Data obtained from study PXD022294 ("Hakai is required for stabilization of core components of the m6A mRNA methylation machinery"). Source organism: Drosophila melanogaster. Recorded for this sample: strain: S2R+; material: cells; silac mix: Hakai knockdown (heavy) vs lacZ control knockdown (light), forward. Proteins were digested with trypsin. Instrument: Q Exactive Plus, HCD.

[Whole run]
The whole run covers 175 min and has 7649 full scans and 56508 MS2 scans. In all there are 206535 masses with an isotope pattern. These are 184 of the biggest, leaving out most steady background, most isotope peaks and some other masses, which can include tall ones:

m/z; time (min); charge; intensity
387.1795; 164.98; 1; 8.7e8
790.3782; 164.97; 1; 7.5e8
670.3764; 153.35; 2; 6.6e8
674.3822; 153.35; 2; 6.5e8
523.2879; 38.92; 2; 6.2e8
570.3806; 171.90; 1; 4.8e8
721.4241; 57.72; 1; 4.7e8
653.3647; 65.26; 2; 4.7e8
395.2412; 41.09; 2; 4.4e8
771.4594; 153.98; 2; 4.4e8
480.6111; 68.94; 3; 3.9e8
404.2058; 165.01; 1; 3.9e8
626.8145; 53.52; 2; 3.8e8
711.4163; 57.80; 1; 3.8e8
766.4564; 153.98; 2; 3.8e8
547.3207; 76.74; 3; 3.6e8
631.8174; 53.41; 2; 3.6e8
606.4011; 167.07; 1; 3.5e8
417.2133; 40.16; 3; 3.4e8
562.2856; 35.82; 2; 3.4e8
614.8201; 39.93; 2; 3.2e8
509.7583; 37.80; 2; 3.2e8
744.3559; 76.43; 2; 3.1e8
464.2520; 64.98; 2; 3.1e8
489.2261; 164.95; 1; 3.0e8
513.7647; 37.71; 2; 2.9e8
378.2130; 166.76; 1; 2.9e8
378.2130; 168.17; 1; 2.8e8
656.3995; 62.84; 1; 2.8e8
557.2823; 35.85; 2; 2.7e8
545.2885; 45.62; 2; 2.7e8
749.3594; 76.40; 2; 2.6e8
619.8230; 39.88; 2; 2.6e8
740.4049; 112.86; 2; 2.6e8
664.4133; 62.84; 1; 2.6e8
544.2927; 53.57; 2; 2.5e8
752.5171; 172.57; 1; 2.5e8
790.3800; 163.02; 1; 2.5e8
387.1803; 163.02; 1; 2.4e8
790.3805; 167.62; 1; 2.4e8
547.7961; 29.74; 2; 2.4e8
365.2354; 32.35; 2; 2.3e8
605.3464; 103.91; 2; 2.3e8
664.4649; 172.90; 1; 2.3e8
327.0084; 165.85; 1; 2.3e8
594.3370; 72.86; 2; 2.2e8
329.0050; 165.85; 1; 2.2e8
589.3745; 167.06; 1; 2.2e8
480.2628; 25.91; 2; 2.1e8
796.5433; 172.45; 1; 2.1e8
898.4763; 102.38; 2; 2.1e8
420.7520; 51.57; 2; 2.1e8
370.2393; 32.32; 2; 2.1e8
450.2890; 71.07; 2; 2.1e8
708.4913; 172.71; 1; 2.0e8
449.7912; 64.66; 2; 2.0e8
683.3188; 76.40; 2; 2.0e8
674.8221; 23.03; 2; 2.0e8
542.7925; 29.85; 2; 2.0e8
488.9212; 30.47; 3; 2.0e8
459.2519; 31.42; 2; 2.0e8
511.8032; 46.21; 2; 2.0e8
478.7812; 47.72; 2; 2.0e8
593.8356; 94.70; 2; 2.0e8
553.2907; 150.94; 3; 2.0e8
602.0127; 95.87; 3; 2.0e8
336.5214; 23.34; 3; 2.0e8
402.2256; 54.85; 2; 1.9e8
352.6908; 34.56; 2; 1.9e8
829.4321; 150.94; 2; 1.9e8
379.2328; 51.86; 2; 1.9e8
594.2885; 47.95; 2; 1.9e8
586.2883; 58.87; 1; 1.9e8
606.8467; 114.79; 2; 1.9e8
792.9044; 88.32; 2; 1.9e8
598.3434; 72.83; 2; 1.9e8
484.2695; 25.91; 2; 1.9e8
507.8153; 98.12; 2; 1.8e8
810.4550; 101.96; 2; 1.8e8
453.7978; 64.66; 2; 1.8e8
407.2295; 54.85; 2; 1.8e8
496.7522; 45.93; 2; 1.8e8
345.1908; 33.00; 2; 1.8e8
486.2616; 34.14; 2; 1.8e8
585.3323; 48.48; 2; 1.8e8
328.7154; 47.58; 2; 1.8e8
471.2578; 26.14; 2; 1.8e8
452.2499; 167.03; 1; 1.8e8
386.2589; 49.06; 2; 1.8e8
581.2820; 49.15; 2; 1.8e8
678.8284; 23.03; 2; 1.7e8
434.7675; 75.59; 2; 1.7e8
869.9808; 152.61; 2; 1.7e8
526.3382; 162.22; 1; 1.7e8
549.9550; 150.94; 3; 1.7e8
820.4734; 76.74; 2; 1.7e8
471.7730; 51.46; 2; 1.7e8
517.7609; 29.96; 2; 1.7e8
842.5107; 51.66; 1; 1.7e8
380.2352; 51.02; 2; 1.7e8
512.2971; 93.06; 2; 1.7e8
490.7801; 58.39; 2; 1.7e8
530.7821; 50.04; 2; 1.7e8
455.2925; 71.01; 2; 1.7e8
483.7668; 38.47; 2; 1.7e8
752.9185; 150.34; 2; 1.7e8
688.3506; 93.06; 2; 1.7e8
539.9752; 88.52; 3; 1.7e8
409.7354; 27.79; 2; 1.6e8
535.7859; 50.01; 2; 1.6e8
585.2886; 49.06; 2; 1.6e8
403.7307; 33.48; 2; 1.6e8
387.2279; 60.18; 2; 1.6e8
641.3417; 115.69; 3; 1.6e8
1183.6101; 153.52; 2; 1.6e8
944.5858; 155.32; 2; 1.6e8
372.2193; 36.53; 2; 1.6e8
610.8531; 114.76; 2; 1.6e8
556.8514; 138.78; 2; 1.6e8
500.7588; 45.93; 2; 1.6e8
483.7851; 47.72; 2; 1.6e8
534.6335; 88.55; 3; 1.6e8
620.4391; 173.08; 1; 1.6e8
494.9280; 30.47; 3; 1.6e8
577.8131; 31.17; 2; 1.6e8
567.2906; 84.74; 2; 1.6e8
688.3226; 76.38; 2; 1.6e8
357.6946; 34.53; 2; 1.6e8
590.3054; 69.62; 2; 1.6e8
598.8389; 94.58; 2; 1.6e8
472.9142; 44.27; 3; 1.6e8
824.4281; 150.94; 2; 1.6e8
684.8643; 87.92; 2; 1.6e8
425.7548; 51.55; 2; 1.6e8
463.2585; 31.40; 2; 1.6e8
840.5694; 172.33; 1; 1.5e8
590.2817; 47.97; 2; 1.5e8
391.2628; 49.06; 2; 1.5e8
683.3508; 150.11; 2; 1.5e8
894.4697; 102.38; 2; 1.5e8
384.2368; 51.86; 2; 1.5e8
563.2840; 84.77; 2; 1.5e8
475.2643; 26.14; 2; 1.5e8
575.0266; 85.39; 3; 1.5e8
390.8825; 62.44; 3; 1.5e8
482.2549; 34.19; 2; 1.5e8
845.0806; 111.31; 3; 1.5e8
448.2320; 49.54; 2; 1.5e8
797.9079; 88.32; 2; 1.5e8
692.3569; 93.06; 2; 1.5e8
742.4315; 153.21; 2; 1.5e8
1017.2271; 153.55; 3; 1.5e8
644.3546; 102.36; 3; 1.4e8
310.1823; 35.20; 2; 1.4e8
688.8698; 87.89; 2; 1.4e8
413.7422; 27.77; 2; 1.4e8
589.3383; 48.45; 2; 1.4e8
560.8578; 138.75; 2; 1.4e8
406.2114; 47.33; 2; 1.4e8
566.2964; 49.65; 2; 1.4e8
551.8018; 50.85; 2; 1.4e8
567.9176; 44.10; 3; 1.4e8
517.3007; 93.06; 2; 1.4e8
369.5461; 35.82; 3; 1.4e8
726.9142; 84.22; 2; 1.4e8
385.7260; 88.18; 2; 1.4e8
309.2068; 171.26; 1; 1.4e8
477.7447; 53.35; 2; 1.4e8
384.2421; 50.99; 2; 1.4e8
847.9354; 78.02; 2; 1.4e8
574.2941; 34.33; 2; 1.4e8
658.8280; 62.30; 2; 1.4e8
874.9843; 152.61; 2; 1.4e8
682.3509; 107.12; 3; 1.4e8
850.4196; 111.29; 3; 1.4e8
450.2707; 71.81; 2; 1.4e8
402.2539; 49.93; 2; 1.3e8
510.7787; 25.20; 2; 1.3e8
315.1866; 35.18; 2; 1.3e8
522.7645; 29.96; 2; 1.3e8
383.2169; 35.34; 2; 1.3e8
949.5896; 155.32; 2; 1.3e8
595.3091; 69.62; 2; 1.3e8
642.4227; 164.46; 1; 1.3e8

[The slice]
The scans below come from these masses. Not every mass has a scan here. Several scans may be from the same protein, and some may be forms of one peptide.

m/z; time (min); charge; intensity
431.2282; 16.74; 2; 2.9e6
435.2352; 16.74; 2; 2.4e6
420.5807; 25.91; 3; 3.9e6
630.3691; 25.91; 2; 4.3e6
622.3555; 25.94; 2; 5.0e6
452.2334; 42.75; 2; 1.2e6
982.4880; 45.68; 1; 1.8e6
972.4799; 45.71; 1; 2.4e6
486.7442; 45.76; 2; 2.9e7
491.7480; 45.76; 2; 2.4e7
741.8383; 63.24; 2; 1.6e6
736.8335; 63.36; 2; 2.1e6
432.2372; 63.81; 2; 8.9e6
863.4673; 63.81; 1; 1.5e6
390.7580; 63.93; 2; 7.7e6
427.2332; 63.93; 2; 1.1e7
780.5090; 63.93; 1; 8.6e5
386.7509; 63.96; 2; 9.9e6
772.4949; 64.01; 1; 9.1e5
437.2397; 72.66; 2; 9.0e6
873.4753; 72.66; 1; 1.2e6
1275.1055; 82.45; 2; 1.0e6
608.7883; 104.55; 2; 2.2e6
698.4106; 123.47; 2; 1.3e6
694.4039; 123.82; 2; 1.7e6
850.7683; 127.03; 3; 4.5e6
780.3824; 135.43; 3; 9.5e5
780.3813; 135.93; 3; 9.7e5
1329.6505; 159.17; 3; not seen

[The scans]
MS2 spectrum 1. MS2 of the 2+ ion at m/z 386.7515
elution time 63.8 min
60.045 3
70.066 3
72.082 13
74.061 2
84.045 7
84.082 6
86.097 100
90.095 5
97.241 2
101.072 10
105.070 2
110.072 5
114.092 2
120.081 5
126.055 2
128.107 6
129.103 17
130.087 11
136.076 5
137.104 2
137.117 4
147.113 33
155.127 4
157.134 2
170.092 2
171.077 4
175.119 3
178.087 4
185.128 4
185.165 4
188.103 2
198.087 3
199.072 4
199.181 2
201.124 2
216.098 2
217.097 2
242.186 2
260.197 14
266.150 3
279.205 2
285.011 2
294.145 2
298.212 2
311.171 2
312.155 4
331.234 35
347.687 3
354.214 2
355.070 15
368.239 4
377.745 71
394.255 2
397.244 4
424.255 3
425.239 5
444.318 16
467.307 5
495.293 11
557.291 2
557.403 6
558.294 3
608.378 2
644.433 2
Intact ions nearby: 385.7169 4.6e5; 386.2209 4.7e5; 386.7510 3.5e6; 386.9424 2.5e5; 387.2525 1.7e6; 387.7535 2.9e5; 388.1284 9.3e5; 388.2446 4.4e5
Assignments: {"y1": 147.113, "y2": 260.197, "y3": 331.234, "y4": 444.318, "y5": 557.403, "y5++": 279.205, "y6": 644.433, "b2": 216.098, "y1-H2O": 129.103, "y1-NH3": 130.087, "y2-H2O": 242.186, "b2-H2O": 198.087, "b2-NH3": 199.072, "b3-H2O": 311.171, "b3-NH3": 312.155, "b4-H2O": 424.255, "b4-NH3": 425.239, "b5-H2O": 495.293, "b6-H2O": 608.378, "a1": 101.072, "a2": 188.103, "prec-H2O++": 377.745, "int LA-CO": 157.134, "int LA": 185.128, "int SL": 201.124, "int LLA": 298.212, "imm. S": 60.045, "imm. Q-NH3": 84.045, "imm. K-NH3": 84.082, "imm. L/I": 86.097}
Leading candidate: QSLLALK (confident, 99%)

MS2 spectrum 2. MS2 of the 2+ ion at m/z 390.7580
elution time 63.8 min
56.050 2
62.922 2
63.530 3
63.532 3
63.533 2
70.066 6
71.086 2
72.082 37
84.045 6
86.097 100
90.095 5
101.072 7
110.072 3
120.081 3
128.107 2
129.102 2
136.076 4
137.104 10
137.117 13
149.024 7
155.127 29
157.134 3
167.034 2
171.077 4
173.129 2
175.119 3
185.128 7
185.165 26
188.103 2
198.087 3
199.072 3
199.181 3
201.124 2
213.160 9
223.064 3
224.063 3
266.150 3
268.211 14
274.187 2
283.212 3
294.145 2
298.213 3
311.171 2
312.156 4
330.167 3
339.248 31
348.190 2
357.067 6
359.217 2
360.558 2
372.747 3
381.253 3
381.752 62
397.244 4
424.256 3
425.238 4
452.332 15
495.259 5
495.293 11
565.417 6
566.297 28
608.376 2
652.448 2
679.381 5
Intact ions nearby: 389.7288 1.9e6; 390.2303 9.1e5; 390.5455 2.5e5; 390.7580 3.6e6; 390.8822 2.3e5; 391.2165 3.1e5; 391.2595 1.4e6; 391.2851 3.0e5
Compared with scan 1, this peptide measures about 8.01 Da heavier. Shifted by that mass: that scan's y1 to 155.127, y2 to 268.211, y3 to 339.248, y4 to 452.332, y5 to 565.417.
Assignments: {"y1": 155.127, "y2": 268.211, "y3": 339.248, "y4": 452.332, "y5": 565.417, "y5++": 283.212, "y6": 652.448, "y1-H2O": 137.117, "b2-H2O": 198.087, "b2-NH3": 199.072, "b3-H2O": 311.171, "b3-NH3": 312.156, "b4-H2O": 424.256, "b4-NH3": 425.238, "b5-H2O": 495.293, "b6-H2O": 608.376, "a1": 101.072, "a2": 188.103, "prec-H2O++": 381.752, "int LA-CO": 157.134, "int SL-CO": 173.129, "int LA": 185.128, "int SL": 201.124, "int LLA": 298.213, "imm. Q-NH3": 84.045, "imm. L/I": 86.097}
Leading candidate: QSLLALK(+8) (confident, 99%)

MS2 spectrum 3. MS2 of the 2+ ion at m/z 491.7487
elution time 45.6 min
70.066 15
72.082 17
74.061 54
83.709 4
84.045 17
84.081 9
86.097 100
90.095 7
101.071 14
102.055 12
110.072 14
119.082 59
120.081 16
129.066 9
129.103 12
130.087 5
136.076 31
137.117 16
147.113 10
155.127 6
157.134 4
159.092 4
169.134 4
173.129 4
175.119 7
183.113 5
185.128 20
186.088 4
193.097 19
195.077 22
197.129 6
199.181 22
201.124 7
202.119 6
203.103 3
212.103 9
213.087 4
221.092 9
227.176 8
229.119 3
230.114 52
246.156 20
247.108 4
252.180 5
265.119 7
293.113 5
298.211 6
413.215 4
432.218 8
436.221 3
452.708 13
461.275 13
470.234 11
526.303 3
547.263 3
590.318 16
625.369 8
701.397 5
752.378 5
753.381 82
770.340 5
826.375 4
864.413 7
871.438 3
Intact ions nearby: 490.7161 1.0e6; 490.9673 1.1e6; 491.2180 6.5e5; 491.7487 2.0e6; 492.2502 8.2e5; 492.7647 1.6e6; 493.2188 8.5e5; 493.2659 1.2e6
Assignments: {"y1": 185.128, "y2": 298.211, "y3": 461.275, "y4": 590.318, "y5": 753.381, "b2": 230.114, "y6-NH3": 864.413, "y6-H2O++": 432.218, "b2-H2O": 212.103, "b2-NH3": 213.087, "a1": 74.061, "a2": 202.119, "int YE-CO": 265.119, "int YE": 293.113, "imm. E-H2O": 84.045, "imm. L/I": 86.097, "imm. Q": 101.071, "imm. E": 102.055, "imm. Y": 136.076}
Leading candidate: TQYEYLR(+10) (confident, 99%)

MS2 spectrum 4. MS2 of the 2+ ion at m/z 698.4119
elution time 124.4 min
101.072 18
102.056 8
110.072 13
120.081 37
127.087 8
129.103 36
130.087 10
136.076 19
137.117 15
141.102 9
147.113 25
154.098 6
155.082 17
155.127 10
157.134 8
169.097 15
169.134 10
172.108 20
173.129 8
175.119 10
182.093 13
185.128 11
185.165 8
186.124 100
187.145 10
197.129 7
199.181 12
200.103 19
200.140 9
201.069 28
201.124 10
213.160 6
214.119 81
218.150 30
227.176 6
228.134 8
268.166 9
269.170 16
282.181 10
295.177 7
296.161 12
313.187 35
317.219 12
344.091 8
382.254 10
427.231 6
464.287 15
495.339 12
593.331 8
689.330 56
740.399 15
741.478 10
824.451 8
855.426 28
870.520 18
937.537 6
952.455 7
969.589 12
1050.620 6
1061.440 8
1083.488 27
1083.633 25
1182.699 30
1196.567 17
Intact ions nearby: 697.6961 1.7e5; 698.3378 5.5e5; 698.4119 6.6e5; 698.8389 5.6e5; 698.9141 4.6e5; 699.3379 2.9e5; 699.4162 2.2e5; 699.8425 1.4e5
Assignments: {"y1": 155.127, "y2": 269.170, "y3": 382.254, "y4": 495.339, "y6": 741.478, "y7": 870.520, "y8": 969.589, "y9": 1083.633, "y10": 1182.699, "b2": 214.119, "b3": 313.187, "b4": 427.231, "y1-H2O": 137.117, "b3-H2O": 295.177, "b3-NH3": 296.161, "a2": 186.124, "imm. E": 102.056, "imm. F": 120.081}
Leading candidate: NVVNVEFVLINK(+8) (confident, 99%)

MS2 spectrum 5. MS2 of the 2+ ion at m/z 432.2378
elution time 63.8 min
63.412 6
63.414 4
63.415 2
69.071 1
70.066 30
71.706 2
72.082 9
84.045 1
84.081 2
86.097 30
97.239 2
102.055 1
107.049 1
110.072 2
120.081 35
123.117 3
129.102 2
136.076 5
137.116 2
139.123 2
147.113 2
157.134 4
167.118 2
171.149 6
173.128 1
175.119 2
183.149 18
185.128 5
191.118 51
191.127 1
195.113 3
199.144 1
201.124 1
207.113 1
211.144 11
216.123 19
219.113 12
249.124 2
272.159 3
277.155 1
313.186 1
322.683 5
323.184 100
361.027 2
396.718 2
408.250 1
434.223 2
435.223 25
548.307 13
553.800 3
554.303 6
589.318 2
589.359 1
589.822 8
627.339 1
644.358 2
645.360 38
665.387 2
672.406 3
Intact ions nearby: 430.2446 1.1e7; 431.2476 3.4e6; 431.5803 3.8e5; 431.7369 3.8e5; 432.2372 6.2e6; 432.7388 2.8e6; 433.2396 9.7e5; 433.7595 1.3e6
Assignments: {"y1": 185.128, "y2": 272.159, "y3": 435.223, "y4": 548.307, "y5": 645.360, "y5++": 323.184, "y6++": 396.718, "b2": 219.113, "y1-H2O": 167.118, "a2": 191.118, "int PL-CO": 183.149, "int PL": 211.144, "int LY": 277.155, "imm. P": 70.066, "imm. L/I": 86.097, "imm. F": 120.081, "imm. Y": 136.076}
Leading candidate: AFPLYSR(+10) (confident, 99%)

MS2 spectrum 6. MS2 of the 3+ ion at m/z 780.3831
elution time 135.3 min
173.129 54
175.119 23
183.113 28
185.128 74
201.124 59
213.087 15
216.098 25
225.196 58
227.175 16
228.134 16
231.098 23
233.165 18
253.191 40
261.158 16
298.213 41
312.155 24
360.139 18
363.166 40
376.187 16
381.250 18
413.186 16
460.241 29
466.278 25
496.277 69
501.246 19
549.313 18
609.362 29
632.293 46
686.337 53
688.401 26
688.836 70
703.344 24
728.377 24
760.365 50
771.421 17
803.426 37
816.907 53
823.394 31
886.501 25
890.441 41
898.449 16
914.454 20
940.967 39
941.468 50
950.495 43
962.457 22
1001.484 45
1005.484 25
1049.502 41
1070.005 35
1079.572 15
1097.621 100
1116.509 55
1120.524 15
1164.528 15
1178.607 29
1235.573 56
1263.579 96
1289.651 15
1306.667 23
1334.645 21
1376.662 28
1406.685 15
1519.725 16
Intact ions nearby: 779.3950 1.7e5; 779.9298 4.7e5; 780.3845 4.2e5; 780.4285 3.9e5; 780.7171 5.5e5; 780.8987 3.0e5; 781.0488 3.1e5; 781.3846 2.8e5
Assignments: {"y4": 460.241, "y6": 686.337, "y7": 823.394, "y9": 1164.528, "y10": 1235.573, "y11": 1334.645, "y12++": 703.344, "y13": 1519.725, "y13++": 760.365, "y14++": 816.907, "y15++": 890.441, "y16++": 940.967, "y18++": 1070.005, "y19++": 1120.524, "b2": 201.124, "b9": 1005.484, "b2-H2O": 183.113, "b3-H2O": 312.155, "a2": 173.129, "int TEE": 360.139, "int AC(nem)L": 413.186, "y16++ isotope": 941.468}
Leading candidate: VTEETFLNAVAC(nem)LHPEPTDK (confident, 99%)

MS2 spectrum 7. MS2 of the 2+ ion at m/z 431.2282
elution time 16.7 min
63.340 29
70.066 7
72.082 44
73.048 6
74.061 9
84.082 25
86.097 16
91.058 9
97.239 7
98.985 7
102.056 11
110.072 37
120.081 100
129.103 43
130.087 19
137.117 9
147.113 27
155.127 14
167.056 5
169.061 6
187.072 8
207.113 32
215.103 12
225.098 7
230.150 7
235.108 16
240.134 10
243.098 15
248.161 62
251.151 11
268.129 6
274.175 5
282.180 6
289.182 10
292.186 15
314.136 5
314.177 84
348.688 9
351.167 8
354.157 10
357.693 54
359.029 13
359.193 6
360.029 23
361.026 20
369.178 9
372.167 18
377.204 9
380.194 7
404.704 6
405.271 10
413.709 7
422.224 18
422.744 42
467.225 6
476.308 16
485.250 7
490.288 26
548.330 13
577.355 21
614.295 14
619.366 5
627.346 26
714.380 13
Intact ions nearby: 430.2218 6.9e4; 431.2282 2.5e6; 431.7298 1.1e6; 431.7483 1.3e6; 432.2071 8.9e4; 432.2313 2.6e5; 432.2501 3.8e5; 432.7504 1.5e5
Assignments: {"y1": 147.113, "y2": 248.161, "y3": 377.204, "y4": 490.288, "y5": 627.346, "y5++": 314.177, "y6": 714.380, "y6++": 357.693, "b2": 235.108, "b3": 372.167, "b4": 485.250, "b5": 614.295, "y1-H2O": 129.103, "y1-NH3": 130.087, "y2-H2O": 230.150, "y3-H2O": 359.193, "y6-H2O++": 348.688, "b3-H2O": 354.157, "a2": 207.113, "prec-H2O++": 422.224, "int SH": 225.098, "int HL": 251.151, "int HLE": 380.194, "int SHLE": 467.225, "imm. T": 74.061, "imm. K-NH3": 84.082, "imm. L/I": 86.097, "imm. E": 102.056, "imm. H": 110.072, "imm. F": 120.081}
Leading candidate: FSHLETK (confident, 99%)

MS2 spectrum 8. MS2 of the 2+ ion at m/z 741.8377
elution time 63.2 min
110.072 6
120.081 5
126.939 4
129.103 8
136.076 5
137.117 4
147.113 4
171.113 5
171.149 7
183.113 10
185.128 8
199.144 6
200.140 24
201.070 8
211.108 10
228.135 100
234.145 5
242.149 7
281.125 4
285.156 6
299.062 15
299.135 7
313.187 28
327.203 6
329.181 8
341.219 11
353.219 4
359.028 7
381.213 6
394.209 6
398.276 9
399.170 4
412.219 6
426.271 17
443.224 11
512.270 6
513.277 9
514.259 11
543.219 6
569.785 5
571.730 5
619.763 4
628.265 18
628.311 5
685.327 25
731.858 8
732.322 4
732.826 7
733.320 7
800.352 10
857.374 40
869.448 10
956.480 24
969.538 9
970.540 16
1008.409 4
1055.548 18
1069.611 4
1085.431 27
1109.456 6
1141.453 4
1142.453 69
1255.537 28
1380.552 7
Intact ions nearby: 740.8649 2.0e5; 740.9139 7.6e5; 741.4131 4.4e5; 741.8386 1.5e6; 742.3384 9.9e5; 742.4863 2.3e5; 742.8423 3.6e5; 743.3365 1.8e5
Assignments: {"y1": 185.128, "y2": 242.149, "y3": 329.181, "y4": 443.224, "y5": 514.259, "y7": 685.327, "y8": 800.352, "y9": 857.374, "y10": 1085.431, "y10++": 543.219, "y11": 1142.453, "y11++": 571.730, "y12": 1255.537, "b2": 228.135, "b3": 341.219, "y12-NH3++": 619.763, "b2-NH3": 211.108, "b4-NH3": 381.213, "a2": 200.140, "prec-H2O++": 732.826, "prec-NH3++": 733.320, "int LG": 171.113, "int NLG": 285.156, "int LGC(nem)": 399.170}
Leading candidate: LNLGC(nem)GDGNANSGR(+10) (confident, 99%)

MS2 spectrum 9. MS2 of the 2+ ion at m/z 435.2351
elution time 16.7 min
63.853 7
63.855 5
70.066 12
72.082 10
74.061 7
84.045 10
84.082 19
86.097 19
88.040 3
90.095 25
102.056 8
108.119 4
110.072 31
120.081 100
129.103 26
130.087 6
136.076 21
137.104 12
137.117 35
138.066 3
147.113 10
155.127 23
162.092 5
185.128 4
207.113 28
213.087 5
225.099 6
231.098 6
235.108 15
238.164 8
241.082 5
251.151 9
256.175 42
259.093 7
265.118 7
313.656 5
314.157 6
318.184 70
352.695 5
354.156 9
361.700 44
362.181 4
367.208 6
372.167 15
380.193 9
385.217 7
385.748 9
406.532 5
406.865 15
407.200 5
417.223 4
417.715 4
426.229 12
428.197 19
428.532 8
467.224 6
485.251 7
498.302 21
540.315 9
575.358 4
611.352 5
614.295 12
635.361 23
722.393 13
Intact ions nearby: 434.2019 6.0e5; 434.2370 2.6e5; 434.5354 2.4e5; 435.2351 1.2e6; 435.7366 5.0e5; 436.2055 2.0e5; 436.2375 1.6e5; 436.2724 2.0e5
Against scan 7, the neutral mass is about 8.01 Da heavier. The peaks in common include scan 7's b2, b3, b4 and b5. Shifted by that mass: that scan's y1 to 155.127, y2 to 256.175, y3 to 385.217, y4 to 498.302, y5 to 635.361.
Assignments: {"y1": 155.127, "y2": 256.175, "y3": 385.217, "y4": 498.302, "y5": 635.361, "y5++": 318.184, "y6": 722.393, "y6++": 361.700, "b2": 235.108, "b3": 372.167, "b4": 485.251, "b5": 614.295, "y1-H2O": 137.117, "y2-H2O": 238.164, "y3-H2O": 367.208, "y6-H2O++": 352.695, "b3-H2O": 354.156, "a2": 207.113, "prec-H2O++": 426.229, "int ET-H2O": 213.087, "int SH": 225.099, "int ET": 231.098, "int HL": 251.151, "int HLE-H2O": 362.181, "int HLE": 380.193, "int SHLE": 467.224, "imm. T": 74.061, "imm. E-H2O": 84.045, "imm. L/I": 86.097, "imm. E": 102.056, "imm. H": 110.072, "imm. F": 120.081}
Leading candidate: FSHLETK(+8) (confident, 99%)

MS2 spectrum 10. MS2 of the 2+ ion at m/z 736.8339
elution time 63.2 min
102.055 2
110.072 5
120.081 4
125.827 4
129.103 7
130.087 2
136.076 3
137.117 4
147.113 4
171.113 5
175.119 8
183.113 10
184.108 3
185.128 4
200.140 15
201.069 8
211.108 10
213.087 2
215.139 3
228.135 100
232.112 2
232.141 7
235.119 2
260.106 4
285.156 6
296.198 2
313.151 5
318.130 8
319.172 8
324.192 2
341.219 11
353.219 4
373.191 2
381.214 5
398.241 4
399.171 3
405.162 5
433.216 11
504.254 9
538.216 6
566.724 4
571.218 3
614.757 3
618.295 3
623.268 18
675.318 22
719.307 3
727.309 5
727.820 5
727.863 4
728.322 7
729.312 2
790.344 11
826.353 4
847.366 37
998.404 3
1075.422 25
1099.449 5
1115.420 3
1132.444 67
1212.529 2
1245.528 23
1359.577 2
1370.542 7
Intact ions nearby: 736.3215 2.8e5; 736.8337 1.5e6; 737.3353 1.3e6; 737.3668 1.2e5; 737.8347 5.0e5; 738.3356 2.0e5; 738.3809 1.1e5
Against scan 8, the neutral mass is about 10.01 Da lighter. Recurring here: scan 8's b2 and b3. Moved by the same mass: that scan's y1 to 175.119, y2 to 232.141, y3 to 319.172, y4 to 433.216, y5 to 504.254.
Assignments: {"y1": 175.119, "y2": 232.141, "y3": 319.172, "y4": 433.216, "y5": 504.254, "y6": 618.295, "y7": 675.318, "y8": 790.344, "y9": 847.366, "y10": 1075.422, "y10++": 538.216, "y11": 1132.444, "y11++": 566.724, "y12": 1245.528, "y12++": 623.268, "y13": 1359.577, "b2": 228.135, "b3": 341.219, "b4": 398.241, "y11-NH3": 1115.420, "y12-NH3++": 614.757, "b2-NH3": 211.108, "b3-NH3": 324.192, "b4-NH3": 381.214, "a2": 200.140, "prec-H2O++": 727.820, "prec-NH3++": 728.322, "int LG": 171.113, "int NLG": 285.156, "int LGC(nem)": 399.171}
Leading candidate: LNLGC(nem)GDGNANSGR (confident, 99%)

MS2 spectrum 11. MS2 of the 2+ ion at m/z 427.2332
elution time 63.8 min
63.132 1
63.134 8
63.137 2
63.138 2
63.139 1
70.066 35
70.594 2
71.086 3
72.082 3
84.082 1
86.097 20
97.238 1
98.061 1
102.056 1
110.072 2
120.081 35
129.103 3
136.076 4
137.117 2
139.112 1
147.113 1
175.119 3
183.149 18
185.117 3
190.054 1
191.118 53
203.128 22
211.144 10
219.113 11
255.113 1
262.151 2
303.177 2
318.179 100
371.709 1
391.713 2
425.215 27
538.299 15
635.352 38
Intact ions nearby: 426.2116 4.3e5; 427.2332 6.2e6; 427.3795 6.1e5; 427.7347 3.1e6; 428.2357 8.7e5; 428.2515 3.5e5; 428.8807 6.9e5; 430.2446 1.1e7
Against scan 5, this peptide measures about 10.01 Da lighter. Recurring here: scan 5's b2. Shifted by that mass: that scan's y1 to 175.119, y2 to 262.151, y3 to 425.215, y4 to 538.299, y5 to 635.352.
Assignments: {"y1": 175.119, "y2": 262.151, "y3": 425.215, "y4": 538.299, "y5": 635.352, "y5++": 318.179, "y6++": 391.713, "b2": 219.113, "a2": 191.118, "int PL-CO": 183.149, "int PL": 211.144, "imm. P": 70.066, "imm. L/I": 86.097, "imm. F": 120.081, "imm. Y": 136.076}
Leading candidate: AFPLYSR (confident, 99%)

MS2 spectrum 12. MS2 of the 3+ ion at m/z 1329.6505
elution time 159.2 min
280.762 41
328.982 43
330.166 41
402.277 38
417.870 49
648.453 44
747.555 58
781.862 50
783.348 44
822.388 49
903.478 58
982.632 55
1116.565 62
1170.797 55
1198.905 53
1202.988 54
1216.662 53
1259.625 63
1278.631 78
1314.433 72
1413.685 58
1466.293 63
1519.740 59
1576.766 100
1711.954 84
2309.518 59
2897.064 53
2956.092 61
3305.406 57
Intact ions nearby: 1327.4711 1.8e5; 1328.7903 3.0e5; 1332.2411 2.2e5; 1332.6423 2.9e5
Assignments: none
Leading candidate: no confident match

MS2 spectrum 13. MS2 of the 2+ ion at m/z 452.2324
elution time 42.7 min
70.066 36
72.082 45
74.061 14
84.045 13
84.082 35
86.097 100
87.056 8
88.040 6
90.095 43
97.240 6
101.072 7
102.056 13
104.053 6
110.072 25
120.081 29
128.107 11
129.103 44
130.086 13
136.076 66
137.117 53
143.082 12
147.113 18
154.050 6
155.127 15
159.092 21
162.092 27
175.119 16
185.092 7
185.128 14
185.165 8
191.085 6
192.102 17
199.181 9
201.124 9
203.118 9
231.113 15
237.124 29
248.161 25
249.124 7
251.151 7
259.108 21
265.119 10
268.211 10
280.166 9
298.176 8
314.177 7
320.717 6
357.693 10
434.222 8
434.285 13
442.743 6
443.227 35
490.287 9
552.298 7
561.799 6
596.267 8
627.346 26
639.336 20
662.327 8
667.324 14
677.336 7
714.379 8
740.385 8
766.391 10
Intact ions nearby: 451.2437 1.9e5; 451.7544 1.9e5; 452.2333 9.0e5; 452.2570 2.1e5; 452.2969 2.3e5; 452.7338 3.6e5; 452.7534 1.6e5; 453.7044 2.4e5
Against scan 7, this peptide measures about 42.01 Da heavier. Shared peaks include that scan's y1, y2, y4, y5, y5++, y6 and y6++.
Assignments: {"y1": 147.113, "y2": 248.161, "y4": 490.287, "y5": 627.346, "y5++": 314.177, "y6": 714.379, "y6++": 357.693, "y1-H2O": 129.103, "y1-NH3": 130.086, "b2-H2O": 259.108, "a1": 162.092, "a2": 249.124, "prec-H2O++": 443.227, "imm. T": 74.061, "imm. E-H2O": 84.045, "imm. K-NH3": 84.082, "imm. L/I": 86.097, "imm. E": 102.056, "imm. H": 110.072, "imm. F": 120.081}
Leading candidate: (ac)-FSHLETK (probable, 85%)

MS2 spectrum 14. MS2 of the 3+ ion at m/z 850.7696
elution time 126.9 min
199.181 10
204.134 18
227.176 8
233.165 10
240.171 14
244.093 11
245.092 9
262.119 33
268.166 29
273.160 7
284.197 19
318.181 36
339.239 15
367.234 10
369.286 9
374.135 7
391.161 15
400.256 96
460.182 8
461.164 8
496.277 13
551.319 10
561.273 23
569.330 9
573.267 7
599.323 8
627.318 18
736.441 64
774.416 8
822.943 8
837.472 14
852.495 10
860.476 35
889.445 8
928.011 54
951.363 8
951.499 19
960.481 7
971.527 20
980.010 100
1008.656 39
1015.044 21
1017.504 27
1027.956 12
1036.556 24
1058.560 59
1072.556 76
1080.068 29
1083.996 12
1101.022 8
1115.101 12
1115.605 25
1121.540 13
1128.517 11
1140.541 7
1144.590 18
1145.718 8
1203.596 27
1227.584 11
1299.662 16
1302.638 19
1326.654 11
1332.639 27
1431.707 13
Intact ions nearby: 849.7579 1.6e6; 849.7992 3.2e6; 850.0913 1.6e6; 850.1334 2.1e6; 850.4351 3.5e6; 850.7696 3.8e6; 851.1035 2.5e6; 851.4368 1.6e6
Assignments: {"y9": 1008.656, "y10": 1145.718, "y13++": 736.441, "y15++": 837.472, "y16++": 951.499, "y17++": 980.010, "y18++": 1036.556, "y19++": 1080.068, "y20++": 1144.590, "b2": 262.119, "b3": 391.161, "b2-NH3": 245.092, "b3-NH3": 374.135, "b4-H2O": 460.182, "b4-NH3": 461.164, "b5-H2O": 573.267, "int IIG": 284.197}
Leading candidate: FNESLGC(nem)SDPQTHPVLIIGQLR picked at isotope +1 (probable, 90%)

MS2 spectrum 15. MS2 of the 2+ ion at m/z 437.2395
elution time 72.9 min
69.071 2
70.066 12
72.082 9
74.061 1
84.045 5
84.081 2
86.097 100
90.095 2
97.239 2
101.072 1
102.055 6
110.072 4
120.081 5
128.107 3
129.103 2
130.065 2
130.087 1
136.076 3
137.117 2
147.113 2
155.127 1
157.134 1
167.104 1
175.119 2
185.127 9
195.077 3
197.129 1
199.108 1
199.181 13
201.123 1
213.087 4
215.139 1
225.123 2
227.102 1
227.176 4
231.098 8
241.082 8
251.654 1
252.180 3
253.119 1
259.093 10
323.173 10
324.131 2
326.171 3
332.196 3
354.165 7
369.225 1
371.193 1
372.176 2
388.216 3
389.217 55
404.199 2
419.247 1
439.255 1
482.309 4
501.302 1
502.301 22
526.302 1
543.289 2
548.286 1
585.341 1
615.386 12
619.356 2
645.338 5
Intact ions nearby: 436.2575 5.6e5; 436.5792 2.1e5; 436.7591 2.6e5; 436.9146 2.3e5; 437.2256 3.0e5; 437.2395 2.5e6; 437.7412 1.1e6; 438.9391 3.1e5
Assignments: {"y1": 185.127, "y2": 332.196, "y3": 389.217, "y4": 502.301, "y4++": 251.654, "y5": 615.386, "b2": 259.093, "b3": 372.176, "b2-H2O": 241.082, "b3-H2O": 354.165, "a1": 102.055, "a2": 231.098, "int LI-CO": 199.181, "int LI": 227.176, "imm. E-H2O": 84.045, "imm. L/I": 86.097, "imm. F": 120.081}
Leading candidate: EELIGFR(+10) (confident, 98%)

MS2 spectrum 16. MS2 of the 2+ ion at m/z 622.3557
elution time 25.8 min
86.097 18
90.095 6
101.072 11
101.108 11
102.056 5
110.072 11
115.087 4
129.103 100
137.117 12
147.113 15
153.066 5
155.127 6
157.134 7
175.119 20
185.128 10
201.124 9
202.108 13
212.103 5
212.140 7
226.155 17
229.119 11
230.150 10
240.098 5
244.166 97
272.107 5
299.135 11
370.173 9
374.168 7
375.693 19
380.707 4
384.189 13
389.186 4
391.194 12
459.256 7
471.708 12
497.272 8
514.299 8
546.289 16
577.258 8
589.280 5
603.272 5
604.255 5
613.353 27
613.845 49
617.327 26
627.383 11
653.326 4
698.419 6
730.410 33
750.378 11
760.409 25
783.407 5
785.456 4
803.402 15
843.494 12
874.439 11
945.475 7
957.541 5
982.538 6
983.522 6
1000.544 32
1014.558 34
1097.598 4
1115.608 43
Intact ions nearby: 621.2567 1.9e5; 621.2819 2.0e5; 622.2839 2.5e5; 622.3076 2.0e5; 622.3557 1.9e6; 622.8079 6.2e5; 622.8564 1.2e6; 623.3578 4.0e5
Assignments: {"y1": 147.113, "y2": 244.166, "y4": 459.256, "y5": 546.289, "y6": 617.327, "y7": 730.410, "y8": 843.494, "y9": 957.541, "y10": 1014.558, "y11": 1115.608, "b2": 230.150, "b5": 514.299, "b6": 627.383, "b7": 698.419, "b8": 785.456, "b10": 1000.544, "b11": 1097.598, "y1-H2O": 129.103, "y2-H2O": 226.155, "b2-H2O": 212.140, "b4-NH3": 384.189, "b5-NH3": 497.272, "b10-H2O": 982.538, "b10-NH3": 983.522, "a1": 101.108, "prec-H2O++": 613.353, "prec-NH3++": 613.845, "int LA-CO": 157.134, "int LA": 185.128, "int ASSQ": 374.168, "imm. L/I": 86.097, "imm. Q": 101.072}
Leading candidate: KTGNLLASSQPK (confident, 99%)

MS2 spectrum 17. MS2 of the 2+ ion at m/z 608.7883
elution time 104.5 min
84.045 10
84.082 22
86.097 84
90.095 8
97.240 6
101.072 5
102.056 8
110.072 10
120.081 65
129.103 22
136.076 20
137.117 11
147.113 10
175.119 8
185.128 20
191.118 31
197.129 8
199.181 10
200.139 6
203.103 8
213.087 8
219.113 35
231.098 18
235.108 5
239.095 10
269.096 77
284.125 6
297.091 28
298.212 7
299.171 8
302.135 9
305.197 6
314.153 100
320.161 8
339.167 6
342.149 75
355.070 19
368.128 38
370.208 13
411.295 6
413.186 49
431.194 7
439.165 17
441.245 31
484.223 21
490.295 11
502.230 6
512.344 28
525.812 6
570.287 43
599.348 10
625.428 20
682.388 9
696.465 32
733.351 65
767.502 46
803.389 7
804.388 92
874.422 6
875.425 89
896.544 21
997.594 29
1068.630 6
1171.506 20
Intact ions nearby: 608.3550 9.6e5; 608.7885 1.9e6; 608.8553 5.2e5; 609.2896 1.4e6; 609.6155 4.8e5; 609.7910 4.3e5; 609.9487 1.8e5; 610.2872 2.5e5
Assignments: {"y1": 185.128, "y2": 299.171, "y3": 370.208, "y4": 441.245, "y5": 570.287, "y6": 733.351, "y7": 804.388, "y8": 875.425, "b2": 342.149, "b3": 413.186, "b4": 484.223, "a2": 314.153, "int AY": 235.108, "imm. E-H2O": 84.045, "imm. L/I": 86.097, "imm. E": 102.056, "imm. Y": 136.076}
Leading candidate: C(nem)LAAYEAANR(+10) (confident, 99%)

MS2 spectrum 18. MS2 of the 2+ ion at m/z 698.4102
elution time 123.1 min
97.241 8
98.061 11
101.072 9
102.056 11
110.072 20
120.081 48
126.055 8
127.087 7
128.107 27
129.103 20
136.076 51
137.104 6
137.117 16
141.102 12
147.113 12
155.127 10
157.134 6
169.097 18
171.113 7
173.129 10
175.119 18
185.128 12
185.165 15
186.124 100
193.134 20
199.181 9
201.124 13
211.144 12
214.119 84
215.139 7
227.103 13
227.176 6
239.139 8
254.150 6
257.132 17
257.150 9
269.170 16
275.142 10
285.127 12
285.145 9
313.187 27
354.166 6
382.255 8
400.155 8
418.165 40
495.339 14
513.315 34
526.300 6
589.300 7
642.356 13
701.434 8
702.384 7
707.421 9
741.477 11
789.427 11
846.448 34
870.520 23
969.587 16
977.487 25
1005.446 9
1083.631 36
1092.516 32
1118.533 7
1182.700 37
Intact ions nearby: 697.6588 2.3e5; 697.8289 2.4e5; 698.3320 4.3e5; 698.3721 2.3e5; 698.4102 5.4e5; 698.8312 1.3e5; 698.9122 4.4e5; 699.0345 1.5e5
The same precursor as scan 4. The peaks in common include that scan's y2, y3, y4, y6, y7, y8, y9 and y10.
Assignments: {"y1": 155.127, "y2": 269.170, "y3": 382.255, "y4": 495.339, "y6": 741.477, "y7": 870.520, "y8": 969.587, "y9": 1083.631, "y10": 1182.700, "b2": 214.119, "b3": 313.187, "b5": 526.300, "y1-H2O": 137.117, "a2": 186.124, "imm. E": 102.056, "imm. F": 120.081}
Leading candidate: NVVNVEFVLINK(+8) (confident, 99%)

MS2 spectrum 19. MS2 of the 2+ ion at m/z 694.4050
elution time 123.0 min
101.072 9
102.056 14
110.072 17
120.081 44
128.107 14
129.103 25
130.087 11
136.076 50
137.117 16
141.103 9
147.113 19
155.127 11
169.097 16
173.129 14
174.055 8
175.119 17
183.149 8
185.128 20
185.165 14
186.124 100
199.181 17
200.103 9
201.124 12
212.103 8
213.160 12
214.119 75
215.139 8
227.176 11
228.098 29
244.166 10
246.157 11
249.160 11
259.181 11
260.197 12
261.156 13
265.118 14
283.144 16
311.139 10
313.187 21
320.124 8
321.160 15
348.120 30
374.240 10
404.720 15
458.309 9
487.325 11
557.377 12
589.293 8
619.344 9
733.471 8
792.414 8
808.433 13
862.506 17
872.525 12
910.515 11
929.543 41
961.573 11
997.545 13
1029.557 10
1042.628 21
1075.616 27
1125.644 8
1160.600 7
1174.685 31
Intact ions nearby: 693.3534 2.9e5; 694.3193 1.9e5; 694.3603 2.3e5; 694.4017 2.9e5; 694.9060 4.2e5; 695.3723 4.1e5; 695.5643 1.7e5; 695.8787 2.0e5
Compared with scan 18, the neutral mass is about 8.01 Da lighter. Shared peaks include scan 18's b2 and b3. Moved by the same mass: scan 18's y1 to 147.113, y2 to 261.156, y3 to 374.240, y4 to 487.325, y7 to 862.506.
Assignments: {"y1": 147.113, "y2": 261.156, "y3": 374.240, "y4": 487.325, "y7": 862.506, "y8": 961.573, "y9": 1075.616, "y10": 1174.685, "b2": 214.119, "b3": 313.187, "y1-H2O": 129.103, "y1-NH3": 130.087, "b9-NH3": 997.545, "a2": 186.124, "imm. E": 102.056, "imm. F": 120.081}
Leading candidate: NVVNVEFVLINK (confident, 99%)

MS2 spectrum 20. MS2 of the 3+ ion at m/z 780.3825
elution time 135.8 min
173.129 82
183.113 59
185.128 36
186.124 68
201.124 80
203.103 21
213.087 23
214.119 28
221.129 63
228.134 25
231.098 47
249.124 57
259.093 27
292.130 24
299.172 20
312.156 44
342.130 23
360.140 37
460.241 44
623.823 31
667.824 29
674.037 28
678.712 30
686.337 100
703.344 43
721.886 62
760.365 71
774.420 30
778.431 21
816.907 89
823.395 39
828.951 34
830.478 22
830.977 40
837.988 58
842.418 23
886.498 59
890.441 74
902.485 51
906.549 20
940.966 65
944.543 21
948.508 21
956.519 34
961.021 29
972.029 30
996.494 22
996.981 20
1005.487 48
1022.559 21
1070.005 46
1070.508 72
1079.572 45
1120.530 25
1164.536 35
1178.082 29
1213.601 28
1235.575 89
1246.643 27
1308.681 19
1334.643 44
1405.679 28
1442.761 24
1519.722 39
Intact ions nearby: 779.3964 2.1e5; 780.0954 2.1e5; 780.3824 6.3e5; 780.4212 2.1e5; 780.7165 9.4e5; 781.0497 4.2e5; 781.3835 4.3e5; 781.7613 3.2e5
The same precursor as scan 6. Shared peaks include that scan's y12++, y13, y13++, y14++, y15++, y16++, y18++ and y19++.
Assignments: {"y4": 460.241, "y6": 686.337, "y7": 823.395, "y9": 1164.536, "y10": 1235.575, "y11": 1334.643, "y11++": 667.824, "y12": 1405.679, "y12++": 703.344, "y13": 1519.722, "y13++": 760.365, "y14++": 816.907, "y15++": 890.441, "y16++": 940.966, "y18++": 1070.005, "y19++": 1120.530, "b2": 201.124, "b9": 1005.487, "y17-NH3++": 996.981, "b2-H2O": 183.113, "b3-H2O": 312.156, "a2": 173.129, "int TE-CO": 203.103, "int TE-H2O": 213.087, "int TF-CO": 221.129, "int LN": 228.134, "int TE": 231.098, "int TF": 249.124, "int EE": 259.093, "int LNA": 299.172, "int TEE-H2O": 342.130, "int TEE": 360.140, "y18++ isotope": 1070.508}
Leading candidate: VTEETFLNAVAC(nem)LHPEPTDK (confident, 99%)

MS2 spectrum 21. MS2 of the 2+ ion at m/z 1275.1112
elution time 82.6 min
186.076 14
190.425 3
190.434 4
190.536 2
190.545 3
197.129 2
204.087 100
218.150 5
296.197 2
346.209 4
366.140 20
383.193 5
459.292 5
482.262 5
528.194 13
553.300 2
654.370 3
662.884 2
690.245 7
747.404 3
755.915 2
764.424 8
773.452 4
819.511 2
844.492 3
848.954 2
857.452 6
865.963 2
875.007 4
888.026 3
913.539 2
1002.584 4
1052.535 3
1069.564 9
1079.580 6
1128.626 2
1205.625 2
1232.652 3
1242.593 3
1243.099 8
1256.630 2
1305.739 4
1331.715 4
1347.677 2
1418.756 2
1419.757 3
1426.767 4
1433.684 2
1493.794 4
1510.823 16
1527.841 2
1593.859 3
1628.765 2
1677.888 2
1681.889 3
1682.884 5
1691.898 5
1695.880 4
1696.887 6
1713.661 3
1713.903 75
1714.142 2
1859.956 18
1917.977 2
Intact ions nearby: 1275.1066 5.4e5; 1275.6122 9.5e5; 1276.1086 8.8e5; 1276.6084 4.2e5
Assignments: {"y2": 218.150, "y3": 346.209, "y4": 459.292, "y7": 773.452, "y8": 844.492, "y13++": 662.884, "b4": 383.193, "b5": 482.262, "b6": 553.300, "b11": 1052.535, "y13-NH3++": 654.370, "ox HexNAc-H2O": 186.076, "ox HexNAc": 204.087, "ox HexHexNAc": 366.140, "ox Hex2HexNAc": 528.194, "Y0++": 755.915, "Y1++": 857.452, "Y0": 1510.823, "Y1": 1713.903, "Y1+Fuc": 1859.956, "int PV": 197.129, "int PVV": 296.197}
Leading candidate: DAPVVAN(HexNAc2Hex3Fuc1)ATNVLQAK (probable, 90%)

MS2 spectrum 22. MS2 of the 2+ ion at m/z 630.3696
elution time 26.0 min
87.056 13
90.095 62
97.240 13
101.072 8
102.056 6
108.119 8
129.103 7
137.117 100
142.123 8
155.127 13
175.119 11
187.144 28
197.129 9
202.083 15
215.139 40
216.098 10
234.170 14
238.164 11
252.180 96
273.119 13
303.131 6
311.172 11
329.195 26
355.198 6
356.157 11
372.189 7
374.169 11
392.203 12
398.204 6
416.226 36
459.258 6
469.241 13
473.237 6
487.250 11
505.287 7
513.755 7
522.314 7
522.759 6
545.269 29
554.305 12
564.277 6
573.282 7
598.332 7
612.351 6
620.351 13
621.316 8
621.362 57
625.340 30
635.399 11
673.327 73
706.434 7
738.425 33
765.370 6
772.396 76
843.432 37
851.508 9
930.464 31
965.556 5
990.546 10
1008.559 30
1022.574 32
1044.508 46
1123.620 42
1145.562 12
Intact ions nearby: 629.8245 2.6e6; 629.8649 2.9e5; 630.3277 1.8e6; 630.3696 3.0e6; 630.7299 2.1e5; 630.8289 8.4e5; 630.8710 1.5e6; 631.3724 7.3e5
Assignments: {"y1": 155.127, "y2": 252.180, "y5": 554.305, "y6": 625.340, "y7": 738.425, "y8": 851.508, "y9": 965.556, "y10": 1022.574, "y11": 1123.620, "b2": 238.164, "b5": 522.314, "b6": 635.399, "b7": 706.434, "b10": 1008.559, "y1-H2O": 137.117, "y2-H2O": 234.170, "b4-NH3": 392.203, "b5-NH3": 505.287, "b10-H2O": 990.546, "prec-H2O++": 621.362, "int TGN": 273.119, "int SSQ": 303.131, "int ASSQ": 374.169, "imm. N": 87.056, "imm. Q": 101.072}
Leading candidate: K(+8)TGNLLASSQPK(+8) (confident, 99%)

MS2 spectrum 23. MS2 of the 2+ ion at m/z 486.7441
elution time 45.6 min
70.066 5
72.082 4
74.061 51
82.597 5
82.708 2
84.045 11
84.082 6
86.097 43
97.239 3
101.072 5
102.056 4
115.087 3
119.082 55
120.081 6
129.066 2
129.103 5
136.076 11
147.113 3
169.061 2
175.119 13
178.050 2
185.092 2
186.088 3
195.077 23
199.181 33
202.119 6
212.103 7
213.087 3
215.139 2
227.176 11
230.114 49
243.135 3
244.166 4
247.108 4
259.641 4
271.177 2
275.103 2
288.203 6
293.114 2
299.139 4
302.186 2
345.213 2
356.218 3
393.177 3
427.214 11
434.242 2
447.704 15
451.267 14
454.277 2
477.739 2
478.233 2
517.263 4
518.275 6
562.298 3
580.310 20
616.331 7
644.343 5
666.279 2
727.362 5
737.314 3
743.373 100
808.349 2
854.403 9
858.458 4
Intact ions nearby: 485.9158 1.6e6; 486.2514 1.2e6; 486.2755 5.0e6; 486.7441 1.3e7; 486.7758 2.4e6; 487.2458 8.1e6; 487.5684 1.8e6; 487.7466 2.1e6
Compared with scan 3, this peptide measures about 10.01 Da lighter. Recurring here: scan 3's b2. Shifted by that mass: scan 3's y1 to 175.119, y2 to 288.203, y3 to 451.267, y4 to 580.310, y5 to 743.373.
Assignments: {"y1": 175.119, "y2": 288.203, "y3": 451.267, "y4": 580.310, "y5": 743.373, "b2": 230.114, "b3": 393.177, "y2-NH3": 271.177, "y3-NH3": 434.242, "y4-H2O": 562.298, "y6-NH3": 854.403, "y6-H2O++": 427.214, "b2-H2O": 212.103, "b2-NH3": 213.087, "a1": 74.061, "a2": 202.119, "prec-H2O++": 477.739, "prec-NH3++": 478.233, "int YE-H2O": 275.103, "int YE": 293.114, "imm. E-H2O": 84.045, "imm. L/I": 86.097, "imm. Q": 101.072, "imm. E": 102.056, "imm. Y": 136.076}
Leading candidate: TQYEYLR (confident, 99%)

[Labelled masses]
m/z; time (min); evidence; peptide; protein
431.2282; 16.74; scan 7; FSHLETK; grsm
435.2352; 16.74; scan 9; FSHLETK(+8); grsm
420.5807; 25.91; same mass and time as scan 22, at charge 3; K(+8)TGNLLASSQPK(+8); grsm
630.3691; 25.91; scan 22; K(+8)TGNLLASSQPK(+8); grsm
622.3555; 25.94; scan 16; KTGNLLASSQPK; grsm
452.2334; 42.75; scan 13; (ac)-FSHLETK; grsm
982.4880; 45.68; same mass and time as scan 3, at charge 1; TQYEYLR(+10); Snx6
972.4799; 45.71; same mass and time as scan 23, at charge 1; TQYEYLR; Snx6
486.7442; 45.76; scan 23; TQYEYLR; Snx6
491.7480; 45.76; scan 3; TQYEYLR(+10); Snx6
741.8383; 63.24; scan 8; LNLGC(nem)GDGNANSGR(+10); grsm
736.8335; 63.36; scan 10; LNLGC(nem)GDGNANSGR; grsm
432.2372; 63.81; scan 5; AFPLYSR(+10); grsm
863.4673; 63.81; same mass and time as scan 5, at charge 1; AFPLYSR(+10); grsm
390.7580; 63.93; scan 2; QSLLALK(+8); Snx6
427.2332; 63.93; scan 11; AFPLYSR; grsm
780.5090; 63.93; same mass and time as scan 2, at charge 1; QSLLALK(+8); Snx6
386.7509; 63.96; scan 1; QSLLALK; Snx6
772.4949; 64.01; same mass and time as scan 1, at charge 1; QSLLALK; Snx6
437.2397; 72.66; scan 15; EELIGFR(+10); Snx6
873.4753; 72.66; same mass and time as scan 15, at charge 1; EELIGFR(+10); Snx6
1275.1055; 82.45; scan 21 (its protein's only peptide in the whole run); DAPVVAN(HexNAc2Hex3Fuc1)ATNVLQAK; LD05845p (Q4QQA4) (rests on one peptide)
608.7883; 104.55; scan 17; C(nem)LAAYEAANR(+10); Snx6
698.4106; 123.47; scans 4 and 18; NVVNVEFVLINK(+8); grsm
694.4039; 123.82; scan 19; NVVNVEFVLINK; grsm
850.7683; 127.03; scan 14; FNESLGC(nem)SDPQTHPVLIIGQLR picked at isotope +1; grsm
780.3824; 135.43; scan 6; VTEETFLNAVAC(nem)LHPEPTDK; grsm
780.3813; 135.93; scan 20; VTEETFLNAVAC(nem)LHPEPTDK; grsm
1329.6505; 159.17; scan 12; unlabelled; -

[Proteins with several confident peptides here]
- Scans 1, 2, 3, 15, 17 and 23: 4 peptides of Sorting nexin 6, isoform B (Snx6, M9NDI3). These scans cover residues 359-368, 409-415 and 439-452 of its 455 residues.
- Scans 4, 5, 6, 7, 8, 9, 10, 11, 13, 14, 16, 18, 19, 20 and 22: 7 peptides of Putative cytoplasmic aminopeptidase (grsm, Q9NHV8). These scans cover residues 32-53, 60-66, 71-90 and 154-198 of its 558 residues.